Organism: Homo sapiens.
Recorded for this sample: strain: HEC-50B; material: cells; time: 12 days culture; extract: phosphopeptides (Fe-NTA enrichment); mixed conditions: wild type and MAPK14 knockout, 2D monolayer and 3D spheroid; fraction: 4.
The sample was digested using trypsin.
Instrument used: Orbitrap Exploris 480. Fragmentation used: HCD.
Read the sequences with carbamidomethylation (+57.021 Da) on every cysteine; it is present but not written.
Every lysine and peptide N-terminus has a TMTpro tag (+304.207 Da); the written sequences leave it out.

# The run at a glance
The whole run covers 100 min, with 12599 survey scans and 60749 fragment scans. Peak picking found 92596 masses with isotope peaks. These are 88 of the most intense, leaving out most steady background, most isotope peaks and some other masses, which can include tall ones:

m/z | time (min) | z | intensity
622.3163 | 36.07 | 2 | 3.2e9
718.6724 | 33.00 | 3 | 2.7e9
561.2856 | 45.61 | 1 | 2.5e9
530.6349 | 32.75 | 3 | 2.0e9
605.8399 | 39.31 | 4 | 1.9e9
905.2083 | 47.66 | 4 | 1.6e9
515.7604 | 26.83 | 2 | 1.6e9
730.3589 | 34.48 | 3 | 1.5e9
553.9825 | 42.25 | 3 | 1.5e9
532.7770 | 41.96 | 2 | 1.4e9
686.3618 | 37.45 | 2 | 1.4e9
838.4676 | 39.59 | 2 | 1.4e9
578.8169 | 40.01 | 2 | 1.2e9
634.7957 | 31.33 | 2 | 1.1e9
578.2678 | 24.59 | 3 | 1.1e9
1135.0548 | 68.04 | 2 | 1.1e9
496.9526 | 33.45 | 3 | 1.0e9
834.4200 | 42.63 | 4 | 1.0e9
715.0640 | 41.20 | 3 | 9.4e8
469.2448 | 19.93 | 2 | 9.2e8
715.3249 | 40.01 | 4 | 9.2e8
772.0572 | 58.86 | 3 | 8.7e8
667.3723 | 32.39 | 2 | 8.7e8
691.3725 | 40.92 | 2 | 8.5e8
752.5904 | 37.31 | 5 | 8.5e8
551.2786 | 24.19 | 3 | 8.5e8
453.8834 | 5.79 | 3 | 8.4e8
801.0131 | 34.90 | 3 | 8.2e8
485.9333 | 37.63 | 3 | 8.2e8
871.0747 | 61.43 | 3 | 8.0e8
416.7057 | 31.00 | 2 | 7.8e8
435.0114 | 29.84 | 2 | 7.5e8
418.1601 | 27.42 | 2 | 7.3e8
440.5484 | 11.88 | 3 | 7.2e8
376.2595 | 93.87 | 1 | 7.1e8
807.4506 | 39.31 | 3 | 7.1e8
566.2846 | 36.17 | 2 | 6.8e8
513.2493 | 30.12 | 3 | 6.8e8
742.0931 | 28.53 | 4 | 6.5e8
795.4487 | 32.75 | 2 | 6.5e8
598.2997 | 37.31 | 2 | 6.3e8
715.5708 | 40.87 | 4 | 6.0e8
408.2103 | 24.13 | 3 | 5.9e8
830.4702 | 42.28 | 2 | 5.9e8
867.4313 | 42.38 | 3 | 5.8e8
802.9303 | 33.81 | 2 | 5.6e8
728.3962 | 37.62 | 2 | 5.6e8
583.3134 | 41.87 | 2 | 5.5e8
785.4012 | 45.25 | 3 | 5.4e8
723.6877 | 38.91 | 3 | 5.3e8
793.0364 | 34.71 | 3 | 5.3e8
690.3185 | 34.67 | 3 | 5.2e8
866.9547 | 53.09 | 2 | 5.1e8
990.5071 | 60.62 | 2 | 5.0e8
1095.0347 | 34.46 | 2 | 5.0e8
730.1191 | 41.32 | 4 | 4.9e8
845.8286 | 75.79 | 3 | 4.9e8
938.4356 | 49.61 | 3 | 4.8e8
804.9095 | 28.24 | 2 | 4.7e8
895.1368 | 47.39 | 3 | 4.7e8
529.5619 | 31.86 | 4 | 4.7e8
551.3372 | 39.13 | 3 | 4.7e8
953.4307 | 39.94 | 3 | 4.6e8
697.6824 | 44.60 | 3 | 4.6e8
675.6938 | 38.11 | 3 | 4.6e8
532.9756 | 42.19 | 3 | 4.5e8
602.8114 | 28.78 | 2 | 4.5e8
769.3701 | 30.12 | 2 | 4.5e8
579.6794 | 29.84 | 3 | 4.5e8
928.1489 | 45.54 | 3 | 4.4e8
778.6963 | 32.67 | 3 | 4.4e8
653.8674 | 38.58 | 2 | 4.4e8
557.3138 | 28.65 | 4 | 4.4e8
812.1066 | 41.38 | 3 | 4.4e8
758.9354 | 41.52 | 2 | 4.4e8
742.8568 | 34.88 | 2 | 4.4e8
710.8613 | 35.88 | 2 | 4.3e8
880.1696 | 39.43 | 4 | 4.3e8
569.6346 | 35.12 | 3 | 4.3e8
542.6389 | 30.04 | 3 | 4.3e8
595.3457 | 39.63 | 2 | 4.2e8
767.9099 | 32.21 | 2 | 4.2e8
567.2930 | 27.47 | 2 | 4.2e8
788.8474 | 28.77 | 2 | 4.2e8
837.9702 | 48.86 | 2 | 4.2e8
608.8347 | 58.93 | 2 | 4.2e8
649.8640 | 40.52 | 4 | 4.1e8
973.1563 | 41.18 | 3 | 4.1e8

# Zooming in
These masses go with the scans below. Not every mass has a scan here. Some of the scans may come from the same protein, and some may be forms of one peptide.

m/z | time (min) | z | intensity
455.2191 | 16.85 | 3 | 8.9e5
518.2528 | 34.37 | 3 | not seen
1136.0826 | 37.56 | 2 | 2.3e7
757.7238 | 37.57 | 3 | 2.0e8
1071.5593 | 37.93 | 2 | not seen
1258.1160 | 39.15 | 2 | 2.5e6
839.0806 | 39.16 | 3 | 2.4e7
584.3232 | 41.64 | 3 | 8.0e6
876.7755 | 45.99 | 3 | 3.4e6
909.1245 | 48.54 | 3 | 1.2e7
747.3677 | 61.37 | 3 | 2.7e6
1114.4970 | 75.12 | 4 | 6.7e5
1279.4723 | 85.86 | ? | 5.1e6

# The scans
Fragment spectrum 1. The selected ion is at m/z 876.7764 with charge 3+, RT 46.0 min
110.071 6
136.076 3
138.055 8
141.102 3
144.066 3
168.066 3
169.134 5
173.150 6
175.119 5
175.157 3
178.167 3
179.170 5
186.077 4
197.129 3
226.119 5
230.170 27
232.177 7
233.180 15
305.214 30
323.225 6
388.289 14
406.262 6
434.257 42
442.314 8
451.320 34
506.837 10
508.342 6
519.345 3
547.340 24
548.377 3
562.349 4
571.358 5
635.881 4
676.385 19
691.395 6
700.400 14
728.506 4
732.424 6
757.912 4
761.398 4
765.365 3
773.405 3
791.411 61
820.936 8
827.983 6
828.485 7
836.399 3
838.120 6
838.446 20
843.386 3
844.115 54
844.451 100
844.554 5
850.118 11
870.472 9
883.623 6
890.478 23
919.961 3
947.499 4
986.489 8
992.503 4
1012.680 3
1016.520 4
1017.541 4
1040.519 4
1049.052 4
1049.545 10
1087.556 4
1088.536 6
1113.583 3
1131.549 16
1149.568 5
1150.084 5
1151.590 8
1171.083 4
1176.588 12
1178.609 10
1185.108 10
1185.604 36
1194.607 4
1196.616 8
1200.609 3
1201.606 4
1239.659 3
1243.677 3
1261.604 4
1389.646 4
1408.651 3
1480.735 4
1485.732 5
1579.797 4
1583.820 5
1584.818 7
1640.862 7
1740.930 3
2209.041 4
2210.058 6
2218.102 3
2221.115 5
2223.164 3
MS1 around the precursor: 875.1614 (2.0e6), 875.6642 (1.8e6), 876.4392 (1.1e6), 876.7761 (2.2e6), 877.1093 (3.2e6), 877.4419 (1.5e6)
Peptide matches:
1. EIEDVGS(ph)DEEEEKK: 99%
Identified fragments:
* 305.214 = intact tag
* 406.262 = a1
* 434.257 = b1
* 442.314 = y2^2
* 451.320 = y1
* 506.837 = y3^2
* 519.345 = a2
* 547.340 = b2
* 562.349 = y4-H2O^2
* 571.358 = y4^2
* 635.881 = y5^2
* 676.385 = b3
* 691.395 = y6-H2O^2
* 700.400 = y6^2
* 757.912 = y7^2
* 773.405 = b4-H2O
* 791.411 = b4
* 820.936 = y9-H3PO4^2
* 844.115 = precursor-H3PO4^3
* 844.451 = precursor-H3PO4^3 isotope
* 870.472 = y10-H3PO4^2
* 883.623 = y2
* 890.478 = b5
* 947.499 = b6
* 992.503 = y12-H3PO4^2
* 1016.520 = b7-H3PO4
* 1040.519 = b13-H3PO4^2
* 1049.052 = y13-H3PO4^2
* 1131.549 = b8-H3PO4
* 1389.646 = b10-H3PO4
* 1640.862 = y9-H3PO4

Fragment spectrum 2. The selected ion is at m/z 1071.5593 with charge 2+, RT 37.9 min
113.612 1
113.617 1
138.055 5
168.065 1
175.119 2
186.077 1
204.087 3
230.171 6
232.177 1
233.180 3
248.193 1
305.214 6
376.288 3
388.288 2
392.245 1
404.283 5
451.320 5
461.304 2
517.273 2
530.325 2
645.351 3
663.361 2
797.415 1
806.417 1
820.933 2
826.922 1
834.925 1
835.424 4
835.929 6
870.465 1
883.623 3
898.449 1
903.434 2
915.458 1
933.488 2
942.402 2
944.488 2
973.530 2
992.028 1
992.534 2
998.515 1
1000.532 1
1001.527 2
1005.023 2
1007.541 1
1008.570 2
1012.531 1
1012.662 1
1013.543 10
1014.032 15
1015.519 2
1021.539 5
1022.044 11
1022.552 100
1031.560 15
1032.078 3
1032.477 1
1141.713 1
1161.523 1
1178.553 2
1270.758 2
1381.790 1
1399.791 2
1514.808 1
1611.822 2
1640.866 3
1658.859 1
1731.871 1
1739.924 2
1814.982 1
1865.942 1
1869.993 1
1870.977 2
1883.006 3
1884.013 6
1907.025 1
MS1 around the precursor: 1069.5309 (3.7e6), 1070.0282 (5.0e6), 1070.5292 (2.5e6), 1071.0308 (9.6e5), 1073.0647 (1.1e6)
Relative to scan 1, the neutral mass is about 486.20 Da lighter. The peaks in common include scan 1's y1 and y2. Moved by the same mass: that scan's b5 to 404.283 (b1 here), b6 to 461.304 (b2 here).
Peptide matches:
1. VGS(ph)DEEEEKK: 90%
Identified fragments:
* 305.214 = intact tag
* 376.288 = a1
* 404.283 = b1
* 451.320 = y1
* 461.304 = b2
* 530.325 = b3-H3PO4
* 645.351 = b4-H3PO4
* 797.415 = b9-H3PO4^2
* 820.933 = y9-H3PO4^2
* 883.623 = y2
* 903.434 = b6-H3PO4
* 1012.662 = y3
* 1032.477 = b7-H3PO4
* 1141.713 = y4
* 1161.523 = b8-H3PO4
* 1270.758 = y5
* 1381.790 = y6-H2O
* 1399.791 = y6
* 1514.808 = y7
* 1640.866 = y9-H3PO4

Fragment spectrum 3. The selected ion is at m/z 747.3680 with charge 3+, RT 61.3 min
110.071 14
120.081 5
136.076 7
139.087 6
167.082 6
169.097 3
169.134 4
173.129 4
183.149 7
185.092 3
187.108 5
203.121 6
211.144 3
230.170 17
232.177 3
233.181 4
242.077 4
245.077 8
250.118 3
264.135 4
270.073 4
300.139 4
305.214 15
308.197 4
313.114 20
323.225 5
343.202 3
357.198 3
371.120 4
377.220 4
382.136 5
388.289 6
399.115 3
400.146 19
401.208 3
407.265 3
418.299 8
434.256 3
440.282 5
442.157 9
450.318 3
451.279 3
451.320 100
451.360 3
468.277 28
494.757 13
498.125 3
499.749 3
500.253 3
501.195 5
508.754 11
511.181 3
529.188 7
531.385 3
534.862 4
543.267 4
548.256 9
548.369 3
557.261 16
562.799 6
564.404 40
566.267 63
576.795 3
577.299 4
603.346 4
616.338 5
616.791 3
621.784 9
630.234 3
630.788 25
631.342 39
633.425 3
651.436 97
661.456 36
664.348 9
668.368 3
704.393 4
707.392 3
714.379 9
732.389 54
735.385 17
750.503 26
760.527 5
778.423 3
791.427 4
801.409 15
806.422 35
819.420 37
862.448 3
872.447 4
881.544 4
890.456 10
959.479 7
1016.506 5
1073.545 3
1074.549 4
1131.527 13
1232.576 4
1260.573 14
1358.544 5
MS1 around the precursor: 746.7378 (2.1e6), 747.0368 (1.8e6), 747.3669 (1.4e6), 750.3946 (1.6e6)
Peptide matches:
1. YYTSAS(ph)GDEMVSLK isolated at M+1: 99%
Identified fragments:
* 136.076 = Y immonium
* 169.097 = internal-VS-H2O
* 187.108 = internal-VS
* 245.077 = internal-DE
* 305.214 = intact tag
* 440.282 = a1
* 451.320 = y1
* 468.277 = b1
* 564.404 = y2
* 603.346 = a2
* 631.342 = b2
* 633.425 = y3-H2O
* 651.436 = y3
* 704.393 = a3
* 714.379 = precursor-H3PO4^3
* 732.389 = b3
* 750.503 = y4
* 791.427 = a4
* 801.409 = b4-H2O
* 819.420 = b4
* 872.447 = b5-H2O
* 881.544 = y5
* 890.456 = b5
* 959.479 = b6-H3PO4
* 1016.506 = b7-H3PO4
* 1131.527 = b8-H3PO4
* 1260.573 = b9-H3PO4
* 1358.544 = b9

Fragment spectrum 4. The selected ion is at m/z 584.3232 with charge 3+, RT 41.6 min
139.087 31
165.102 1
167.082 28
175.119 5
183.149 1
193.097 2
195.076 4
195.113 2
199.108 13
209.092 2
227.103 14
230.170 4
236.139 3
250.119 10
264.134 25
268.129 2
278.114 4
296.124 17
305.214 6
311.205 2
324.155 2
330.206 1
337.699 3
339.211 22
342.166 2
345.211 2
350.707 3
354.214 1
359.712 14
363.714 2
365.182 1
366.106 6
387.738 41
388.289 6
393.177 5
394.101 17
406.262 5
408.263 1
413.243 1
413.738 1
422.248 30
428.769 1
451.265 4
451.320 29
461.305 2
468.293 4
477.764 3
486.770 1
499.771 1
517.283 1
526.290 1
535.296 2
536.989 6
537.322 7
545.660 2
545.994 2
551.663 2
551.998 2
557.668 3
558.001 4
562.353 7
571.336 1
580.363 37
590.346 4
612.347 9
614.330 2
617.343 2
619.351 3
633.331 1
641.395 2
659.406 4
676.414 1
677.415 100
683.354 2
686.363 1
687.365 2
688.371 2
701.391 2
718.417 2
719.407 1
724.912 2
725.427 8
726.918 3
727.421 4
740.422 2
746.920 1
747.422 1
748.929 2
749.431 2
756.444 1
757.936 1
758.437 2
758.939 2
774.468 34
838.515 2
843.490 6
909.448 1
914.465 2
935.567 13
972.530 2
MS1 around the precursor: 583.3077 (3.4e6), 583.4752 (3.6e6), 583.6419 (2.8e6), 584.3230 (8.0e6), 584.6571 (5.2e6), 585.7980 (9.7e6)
Peptide matches:
1. RSTS(ph)PIIGSPPVR: 65%
2. RS(ph)TSPIIGSPPVR: 15%
3. RST(ph)SPIIGSPPVR: 10%
The fragments leave the site open.
Identified fragments, assuming the first:
* 175.119 = y1
* 305.214 = intact tag
* 354.214 = y3-NH3
* 359.712 = b4-H3PO4^2
* 451.265 = y4-NH3
* 468.293 = y4
* 551.663 = precursor-H3PO4^3
* 551.998 = precursor-H3PO4^3 isotope
* 612.347 = y6
* 633.331 = b9-H2O^2
* 718.417 = b4-H3PO4
* 725.427 = y7
* 838.515 = y8
* 935.567 = y9

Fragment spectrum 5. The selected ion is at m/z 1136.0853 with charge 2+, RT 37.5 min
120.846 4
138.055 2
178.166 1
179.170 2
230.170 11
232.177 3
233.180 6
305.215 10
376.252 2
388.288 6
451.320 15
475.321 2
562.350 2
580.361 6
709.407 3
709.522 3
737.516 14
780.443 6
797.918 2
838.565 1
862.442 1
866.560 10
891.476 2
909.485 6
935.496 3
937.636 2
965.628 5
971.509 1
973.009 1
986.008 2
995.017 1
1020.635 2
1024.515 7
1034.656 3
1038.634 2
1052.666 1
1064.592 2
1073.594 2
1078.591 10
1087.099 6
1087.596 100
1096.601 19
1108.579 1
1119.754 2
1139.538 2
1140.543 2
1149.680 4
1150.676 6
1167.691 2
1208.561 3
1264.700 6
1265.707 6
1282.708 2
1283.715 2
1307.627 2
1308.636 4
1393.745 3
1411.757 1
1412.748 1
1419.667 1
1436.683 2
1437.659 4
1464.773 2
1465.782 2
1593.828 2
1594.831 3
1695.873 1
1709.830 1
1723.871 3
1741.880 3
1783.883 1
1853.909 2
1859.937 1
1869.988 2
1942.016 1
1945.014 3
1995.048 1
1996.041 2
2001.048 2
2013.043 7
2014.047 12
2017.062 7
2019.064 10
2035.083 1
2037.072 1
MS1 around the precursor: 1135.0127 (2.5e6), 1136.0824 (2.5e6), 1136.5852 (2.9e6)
Peptide matches:
1. KEVS(ph)DDEAEEK: 99%
Identified fragments:
* 305.215 = intact tag
* 451.320 = y1
* 562.350 = y2-H2O
* 580.361 = y2
* 709.407 = y3
* 709.522 = a1
* 737.516 = b1
* 780.443 = y4
* 838.565 = a2
* 866.560 = b2
* 891.476 = y5-H2O
* 909.485 = y5
* 937.636 = a3
* 965.628 = b3
* 1024.515 = y6
* 1034.656 = b4-H3PO4
* 1087.099 = precursor-H3PO4^2
* 1139.538 = y7
* 1140.543 = y7 isotope
* 1149.680 = b5-H3PO4
* 1208.561 = y8-H3PO4
* 1264.700 = b6-H3PO4
* 1265.707 = b6-H3PO4 isotope
* 1307.627 = y9-H3PO4
* 1393.745 = b7-H3PO4
* 1436.683 = y10-H3PO4
* 1464.773 = b8-H3PO4
* 1465.782 = b8-H3PO4 isotope
* 1593.828 = b9-H3PO4
* 1594.831 = b9-H3PO4 isotope

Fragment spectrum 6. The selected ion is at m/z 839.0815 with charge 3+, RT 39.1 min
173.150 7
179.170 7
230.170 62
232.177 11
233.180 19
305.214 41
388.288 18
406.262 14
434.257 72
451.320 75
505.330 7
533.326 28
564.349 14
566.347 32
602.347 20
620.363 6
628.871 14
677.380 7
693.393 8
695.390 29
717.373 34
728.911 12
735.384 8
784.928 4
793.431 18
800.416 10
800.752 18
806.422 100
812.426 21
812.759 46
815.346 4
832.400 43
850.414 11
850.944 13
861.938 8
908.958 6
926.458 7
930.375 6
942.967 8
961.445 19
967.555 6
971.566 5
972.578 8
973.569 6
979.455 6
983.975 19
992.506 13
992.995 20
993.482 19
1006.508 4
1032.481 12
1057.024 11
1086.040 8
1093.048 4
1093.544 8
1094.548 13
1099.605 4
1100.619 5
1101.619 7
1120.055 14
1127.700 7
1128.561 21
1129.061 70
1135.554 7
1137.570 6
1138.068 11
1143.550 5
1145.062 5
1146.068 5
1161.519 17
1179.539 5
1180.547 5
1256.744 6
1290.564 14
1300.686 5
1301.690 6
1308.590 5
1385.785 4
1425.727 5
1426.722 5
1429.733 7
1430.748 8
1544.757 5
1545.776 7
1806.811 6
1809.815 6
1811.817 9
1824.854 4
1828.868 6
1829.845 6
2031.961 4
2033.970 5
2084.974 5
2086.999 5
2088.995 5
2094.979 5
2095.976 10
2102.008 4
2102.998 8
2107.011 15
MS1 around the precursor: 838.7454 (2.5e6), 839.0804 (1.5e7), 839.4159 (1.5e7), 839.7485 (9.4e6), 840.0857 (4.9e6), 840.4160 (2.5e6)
Peptide matches:
1. EVS(ph)DDEAEEKEDK: 99%
Identified fragments:
* 305.214 = intact tag
* 406.262 = a1
* 434.257 = b1
* 451.320 = y1
* 505.330 = a2
* 533.326 = b2
* 564.349 = y4^2
* 566.347 = y2
* 602.347 = b3-H3PO4
* 620.363 = y5-NH3^2
* 628.871 = y5^2
* 677.380 = y3-H2O
* 693.393 = y6^2
* 695.390 = y3
* 717.373 = b4-H3PO4
* 728.911 = y7^2
* 793.431 = y8^2
* 806.422 = precursor-H3PO4^3
* 815.346 = b4
* 832.400 = b5-H3PO4
* 850.944 = y9^2
* 861.938 = b10-H3PO4^2
* 926.458 = b11-H3PO4^2
* 930.375 = b5
* 942.967 = y11-H3PO4^2
* 961.445 = b6-H3PO4
* 983.975 = b12-H3PO4^2
* 992.506 = y12-H3PO4^2
* 1032.481 = b7-H3PO4
* 1127.700 = y4
* 1161.519 = b8-H3PO4
* 1256.744 = y5
* 1290.564 = b9-H3PO4
* 1385.785 = y6

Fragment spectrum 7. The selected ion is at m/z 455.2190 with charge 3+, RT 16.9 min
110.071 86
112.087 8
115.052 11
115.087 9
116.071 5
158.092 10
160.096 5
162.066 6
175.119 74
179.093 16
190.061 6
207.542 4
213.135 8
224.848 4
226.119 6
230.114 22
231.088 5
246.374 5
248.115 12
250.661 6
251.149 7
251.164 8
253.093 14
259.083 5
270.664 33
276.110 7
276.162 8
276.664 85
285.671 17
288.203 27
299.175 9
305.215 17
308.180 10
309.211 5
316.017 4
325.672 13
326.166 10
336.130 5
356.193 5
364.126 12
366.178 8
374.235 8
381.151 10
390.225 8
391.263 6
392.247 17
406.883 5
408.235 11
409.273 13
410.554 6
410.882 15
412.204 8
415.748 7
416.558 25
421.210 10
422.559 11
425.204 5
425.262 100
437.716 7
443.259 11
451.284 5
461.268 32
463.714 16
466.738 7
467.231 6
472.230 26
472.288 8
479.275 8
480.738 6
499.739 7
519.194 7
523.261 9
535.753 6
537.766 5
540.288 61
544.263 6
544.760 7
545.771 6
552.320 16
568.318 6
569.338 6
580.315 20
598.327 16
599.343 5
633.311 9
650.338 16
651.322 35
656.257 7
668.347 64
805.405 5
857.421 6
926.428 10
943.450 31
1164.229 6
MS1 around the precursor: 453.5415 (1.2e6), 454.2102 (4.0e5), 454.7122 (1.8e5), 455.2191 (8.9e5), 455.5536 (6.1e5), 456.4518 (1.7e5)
Peptide matches:
1. SS(ph)HQDHLR: 98%
Identified fragments:
* 110.071 = H immonium
* 112.087 = R-NH3 immonium
* 158.092 = y1-NH3
* 175.119 = y1
* 213.135 = y3^2
* 251.149 = internal-HL
* 253.093 = internal-DH
* 288.203 = y2
* 305.215 = intact tag
* 325.672 = y5-H2O^2
* 326.166 = y5-NH3^2
* 366.178 = internal-DHL
* 381.151 = internal-HQD
* 392.247 = b1
* 408.235 = y3-NH3
* 421.210 = b5-H3PO4^2
* 422.559 = precursor-H3PO4^3
* 425.262 = y3
* 437.716 = y7-H3PO4^2
* 461.268 = b2-H3PO4
* 523.261 = y4-NH3
* 540.288 = y4
* 598.327 = b3-H3PO4
* 650.338 = y5-H2O
* 651.322 = y5-NH3
* 668.347 = y5
* 805.405 = y6

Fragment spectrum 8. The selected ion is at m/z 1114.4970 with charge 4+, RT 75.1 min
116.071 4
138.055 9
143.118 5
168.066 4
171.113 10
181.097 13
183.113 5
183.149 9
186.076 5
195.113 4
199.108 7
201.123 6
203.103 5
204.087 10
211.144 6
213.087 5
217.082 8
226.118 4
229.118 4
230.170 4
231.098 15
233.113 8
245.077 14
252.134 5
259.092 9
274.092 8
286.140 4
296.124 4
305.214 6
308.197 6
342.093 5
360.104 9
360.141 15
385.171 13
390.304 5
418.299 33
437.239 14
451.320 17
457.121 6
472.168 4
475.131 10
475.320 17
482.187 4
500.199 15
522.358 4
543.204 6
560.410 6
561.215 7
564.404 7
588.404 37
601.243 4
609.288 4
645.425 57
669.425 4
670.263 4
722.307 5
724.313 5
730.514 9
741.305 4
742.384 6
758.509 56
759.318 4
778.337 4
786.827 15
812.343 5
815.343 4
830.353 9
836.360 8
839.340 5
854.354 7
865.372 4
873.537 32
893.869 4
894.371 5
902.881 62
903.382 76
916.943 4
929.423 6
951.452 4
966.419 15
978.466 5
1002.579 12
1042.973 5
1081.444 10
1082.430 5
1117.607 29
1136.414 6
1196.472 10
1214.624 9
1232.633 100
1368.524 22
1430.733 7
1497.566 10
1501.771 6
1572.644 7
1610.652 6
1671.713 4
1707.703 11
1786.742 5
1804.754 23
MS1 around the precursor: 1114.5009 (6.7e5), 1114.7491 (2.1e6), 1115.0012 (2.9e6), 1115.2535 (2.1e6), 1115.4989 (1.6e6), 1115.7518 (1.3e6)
Peptide matches:
1. LGLGIDEDDPTADDTSAAVTEEMPPLEGDDDTSRMEEVD: 99%
Identified fragments:
* 143.118 = internal-GL-CO
* 171.113 = internal-GL
* 181.097 = internal-PT-H2O
* 183.113 = internal-VT-H2O
* 183.149 = internal-PL-CO
* 195.113 = internal-PP
* 199.108 = internal-PT
* 201.123 = internal-VT
* 203.103 = internal-TE-CO
* 211.144 = internal-PL
* 213.087 = internal-DP
* 217.082 = internal-DT
* 229.118 = internal-ID
* 231.098 = internal-TE
* 233.113 = y2
* 245.077 = internal-DE
* 259.092 = internal-EE
* 286.140 = internal-GID
* 305.214 = intact tag
* 308.197 = internal-PPL
* 342.093 = internal-DED-H2O
* 360.104 = internal-DED
* 360.141 = internal-TEE
* 385.171 = internal-DPTA
* 390.304 = a1
* 418.299 = b1
* 437.239 = internal-PPLE
* 475.131 = internal-DEDD
* 475.320 = b2
* 500.199 = internal-PTADD
* 560.410 = a3
* 588.404 = b3
* 601.243 = internal-PTADDT
* 609.288 = internal-PPLEGD
* 645.425 = b4
* 730.514 = a5
* 758.509 = b5
* 778.337 = y6
* 854.354 = y15^2
* 865.372 = y7
* 873.537 = b6
* 893.869 = y16-H2O^2
* 894.371 = y16-NH3^2
* 902.881 = y16^2
* 903.382 = y16^2 isotope
* 966.419 = y8
* 1002.579 = b7
* 1081.444 = y9
* 1117.607 = b8
* 1196.472 = y10
* 1214.624 = b9-H2O
* 1232.633 = b9
* 1368.524 = y12
* 1430.733 = b11
* 1497.566 = y13
* 1501.771 = b12
* 1610.652 = y14
* 1707.703 = y15
* 1786.742 = y16-H2O
* 1804.754 = y16

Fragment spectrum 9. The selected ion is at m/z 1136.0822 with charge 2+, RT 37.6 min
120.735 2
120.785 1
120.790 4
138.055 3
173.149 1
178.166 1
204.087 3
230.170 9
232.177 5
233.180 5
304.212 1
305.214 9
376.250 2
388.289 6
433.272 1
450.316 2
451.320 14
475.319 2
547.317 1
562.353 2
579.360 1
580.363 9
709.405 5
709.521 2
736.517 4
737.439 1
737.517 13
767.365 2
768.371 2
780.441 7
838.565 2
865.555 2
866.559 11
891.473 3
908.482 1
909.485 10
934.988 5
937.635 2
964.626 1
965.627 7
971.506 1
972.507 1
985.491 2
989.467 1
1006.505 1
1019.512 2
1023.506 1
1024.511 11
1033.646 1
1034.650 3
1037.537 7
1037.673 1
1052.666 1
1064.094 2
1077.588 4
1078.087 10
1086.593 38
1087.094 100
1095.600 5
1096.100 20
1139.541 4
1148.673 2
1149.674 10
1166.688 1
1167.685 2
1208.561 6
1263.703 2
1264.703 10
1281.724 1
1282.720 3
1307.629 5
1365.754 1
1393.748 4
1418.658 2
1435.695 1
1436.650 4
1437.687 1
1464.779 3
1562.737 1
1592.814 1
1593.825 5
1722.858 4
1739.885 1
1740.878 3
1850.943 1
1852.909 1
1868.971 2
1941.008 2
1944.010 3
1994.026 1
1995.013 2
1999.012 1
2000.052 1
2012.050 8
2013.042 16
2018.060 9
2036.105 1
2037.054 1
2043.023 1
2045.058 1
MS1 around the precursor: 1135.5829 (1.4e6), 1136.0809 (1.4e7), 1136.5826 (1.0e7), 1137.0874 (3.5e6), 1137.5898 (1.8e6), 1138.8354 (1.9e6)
Same precursor as scan 5 and at about the same time. Shared peaks include scan 5's b3, y1, y2, y3, y4, y5, y6 and y7.
Peptide matches:
1. KEVS(ph)DDEAEEK: 99%
Identified fragments:
* 305.214 = intact tag
* 451.320 = y1
* 562.353 = y2-H2O
* 580.363 = y2
* 709.405 = y3
* 709.521 = a1
* 737.517 = b1
* 780.441 = y4
* 838.565 = a2
* 866.559 = b2
* 891.473 = y5-H2O
* 909.485 = y5
* 937.635 = a3
* 965.627 = b3
* 1006.505 = y6-H2O
* 1024.511 = y6
* 1034.650 = b4-H3PO4
* 1087.094 = precursor-H3PO4^2
* 1139.541 = y7
* 1149.674 = b5-H3PO4
* 1208.561 = y8-H3PO4
* 1264.703 = b6-H3PO4
* 1307.629 = y9-H3PO4
* 1393.748 = b7-H3PO4
* 1464.779 = b8-H3PO4
* 1593.825 = b9-H3PO4
* 1722.858 = b10-H3PO4

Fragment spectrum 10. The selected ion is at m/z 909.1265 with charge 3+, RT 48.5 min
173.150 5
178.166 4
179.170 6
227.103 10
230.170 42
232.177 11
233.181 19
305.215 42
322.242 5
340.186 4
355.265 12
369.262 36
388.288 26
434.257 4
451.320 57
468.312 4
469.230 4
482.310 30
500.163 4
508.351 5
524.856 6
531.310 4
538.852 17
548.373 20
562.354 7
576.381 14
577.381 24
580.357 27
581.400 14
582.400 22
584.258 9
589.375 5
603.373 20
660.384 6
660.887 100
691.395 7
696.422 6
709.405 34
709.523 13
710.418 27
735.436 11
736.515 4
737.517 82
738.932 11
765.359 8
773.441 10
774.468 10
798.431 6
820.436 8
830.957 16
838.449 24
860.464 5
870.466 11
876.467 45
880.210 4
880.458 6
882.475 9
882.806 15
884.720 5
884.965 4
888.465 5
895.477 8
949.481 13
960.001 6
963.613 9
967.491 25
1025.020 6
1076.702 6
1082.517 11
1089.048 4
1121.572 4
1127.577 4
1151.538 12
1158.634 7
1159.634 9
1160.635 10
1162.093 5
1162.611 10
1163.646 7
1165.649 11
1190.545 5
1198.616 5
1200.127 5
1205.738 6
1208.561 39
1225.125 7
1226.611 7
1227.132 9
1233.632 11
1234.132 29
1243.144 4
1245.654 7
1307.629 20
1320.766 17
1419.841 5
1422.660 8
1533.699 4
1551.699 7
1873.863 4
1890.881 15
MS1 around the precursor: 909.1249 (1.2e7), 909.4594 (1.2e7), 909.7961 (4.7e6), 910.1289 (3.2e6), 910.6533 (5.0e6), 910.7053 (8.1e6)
Peptide matches:
1. KPEIEDVGS(ph)DEEEEK: 99%
Identified fragments:
* 227.103 = internal-PE
* 305.215 = intact tag
* 340.186 = internal-PEI
* 369.262 = b1^2
* 451.320 = y1
* 469.230 = internal-PEIE
* 482.310 = b3^2
* 538.852 = b4^2
* 562.354 = y2-H2O
* 580.357 = y2
* 584.258 = internal-PEIED
* 603.373 = b5^2
* 660.887 = b6^2
* 691.395 = y3-H2O
* 709.405 = y3
* 709.523 = a1
* 710.418 = b7^2
* 737.517 = b1
* 738.932 = b8^2
* 773.441 = b9-H3PO4^2
* 820.436 = y4-H2O
* 830.957 = b10-H3PO4^2
* 838.449 = y4
* 876.467 = precursor-H3PO4^3
* 895.477 = b11-H3PO4^2
* 949.481 = y5-H2O
* 960.001 = b12-H3PO4^2
* 963.613 = b3
* 967.491 = y5
* 1076.702 = b4
* 1082.517 = y6
* 1089.048 = b14-H3PO4^2
* 1151.538 = y7-H3PO4
* 1205.738 = b5
* 1208.561 = y8-H3PO4
* 1307.629 = y9-H3PO4
* 1320.766 = b6
* 1419.841 = b7
* 1422.660 = y10-H3PO4
* 1551.699 = y11-H3PO4
* 1890.881 = y14-H3PO4

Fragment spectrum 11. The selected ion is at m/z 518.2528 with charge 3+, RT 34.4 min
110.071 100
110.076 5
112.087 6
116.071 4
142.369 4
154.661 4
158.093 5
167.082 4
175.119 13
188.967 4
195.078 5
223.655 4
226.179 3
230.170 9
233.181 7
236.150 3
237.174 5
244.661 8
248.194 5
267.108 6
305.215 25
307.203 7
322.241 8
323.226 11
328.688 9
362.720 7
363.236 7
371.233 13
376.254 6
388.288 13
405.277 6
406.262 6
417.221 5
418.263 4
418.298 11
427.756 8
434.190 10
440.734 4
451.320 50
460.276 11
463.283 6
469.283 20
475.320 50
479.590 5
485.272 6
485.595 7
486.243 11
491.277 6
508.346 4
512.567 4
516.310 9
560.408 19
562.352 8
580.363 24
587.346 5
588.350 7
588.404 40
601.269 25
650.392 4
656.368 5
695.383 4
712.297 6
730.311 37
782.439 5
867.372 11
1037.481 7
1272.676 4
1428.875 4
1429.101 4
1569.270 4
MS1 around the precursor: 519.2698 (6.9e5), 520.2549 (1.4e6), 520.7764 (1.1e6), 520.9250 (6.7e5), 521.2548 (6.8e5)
Peptide matches:
1. LGIHEDS(ph)QNR: 99%
Identified fragments:
* 110.071 = H immonium
* 112.087 = R-NH3 immonium
* 158.093 = y1-NH3
* 175.119 = y1
* 267.108 = internal-HE
* 305.215 = intact tag
* 363.236 = b4^2
* 417.221 = y3
* 418.298 = b1
* 427.756 = b5^2
* 434.190 = y7-H3PO4^2
* 475.320 = b2
* 485.272 = b6^2
* 485.595 = precursor-H3PO4^3
* 486.243 = y4-H3PO4
* 560.408 = a3
* 588.404 = b3
* 601.269 = y5-H3PO4
* 730.311 = y6-H3PO4
* 867.372 = y7-H3PO4
* 1037.481 = y9-H3PO4

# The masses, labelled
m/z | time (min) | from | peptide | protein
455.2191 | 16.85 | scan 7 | SS(ph)HQDHLR | PATL1
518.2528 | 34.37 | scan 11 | LGIHEDS(ph)QNR | HSP90AA1
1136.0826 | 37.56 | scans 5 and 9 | KEVS(ph)DDEAEEK | HSP90AA1
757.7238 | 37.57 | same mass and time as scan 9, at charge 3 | KEVS(ph)DDEAEEK | HSP90AA1
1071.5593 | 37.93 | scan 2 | VGS(ph)DEEEEKK | HSP90AA1 (or a close relative)
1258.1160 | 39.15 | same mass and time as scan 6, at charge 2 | EVS(ph)DDEAEEKEDK | HSP90AA1
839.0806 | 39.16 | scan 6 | EVS(ph)DDEAEEKEDK | HSP90AA1
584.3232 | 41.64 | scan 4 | RSTS(ph)PIIGSPPVR (site uncertain) | PATL1
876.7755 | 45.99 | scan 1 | EIEDVGS(ph)DEEEEKK | HSP90AA1 (or a close relative)
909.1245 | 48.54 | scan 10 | KPEIEDVGS(ph)DEEEEK | HSP90AA1 (or a close relative)
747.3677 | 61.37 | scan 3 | YYTSAS(ph)GDEMVSLK isolated at M+1 | HSP90AA1
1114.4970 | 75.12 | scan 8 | LGLGIDEDDPTADDTSAAVTEEMPPLEGDDDTSRMEEVD | HSP90AA1
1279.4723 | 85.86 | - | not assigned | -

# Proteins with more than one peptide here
- Scans 1, 2, 3, 5, 6, 8, 9, 10 and 11: 8 peptides of Heat shock protein HSP 90-alpha (HSP90AA1, P07900). These scans cover residues 228-241, 255-270, 447-456, 465-478 and 694-732 of its 732 residues. 3 of the peptides could also come from a close relative.
- Scans 4 and 7: 2 peptides of Protein PAT1 homolog 1 (PATL1, Q86TB9). These scans cover residues 176-188 and 390-397 of its 770 residues.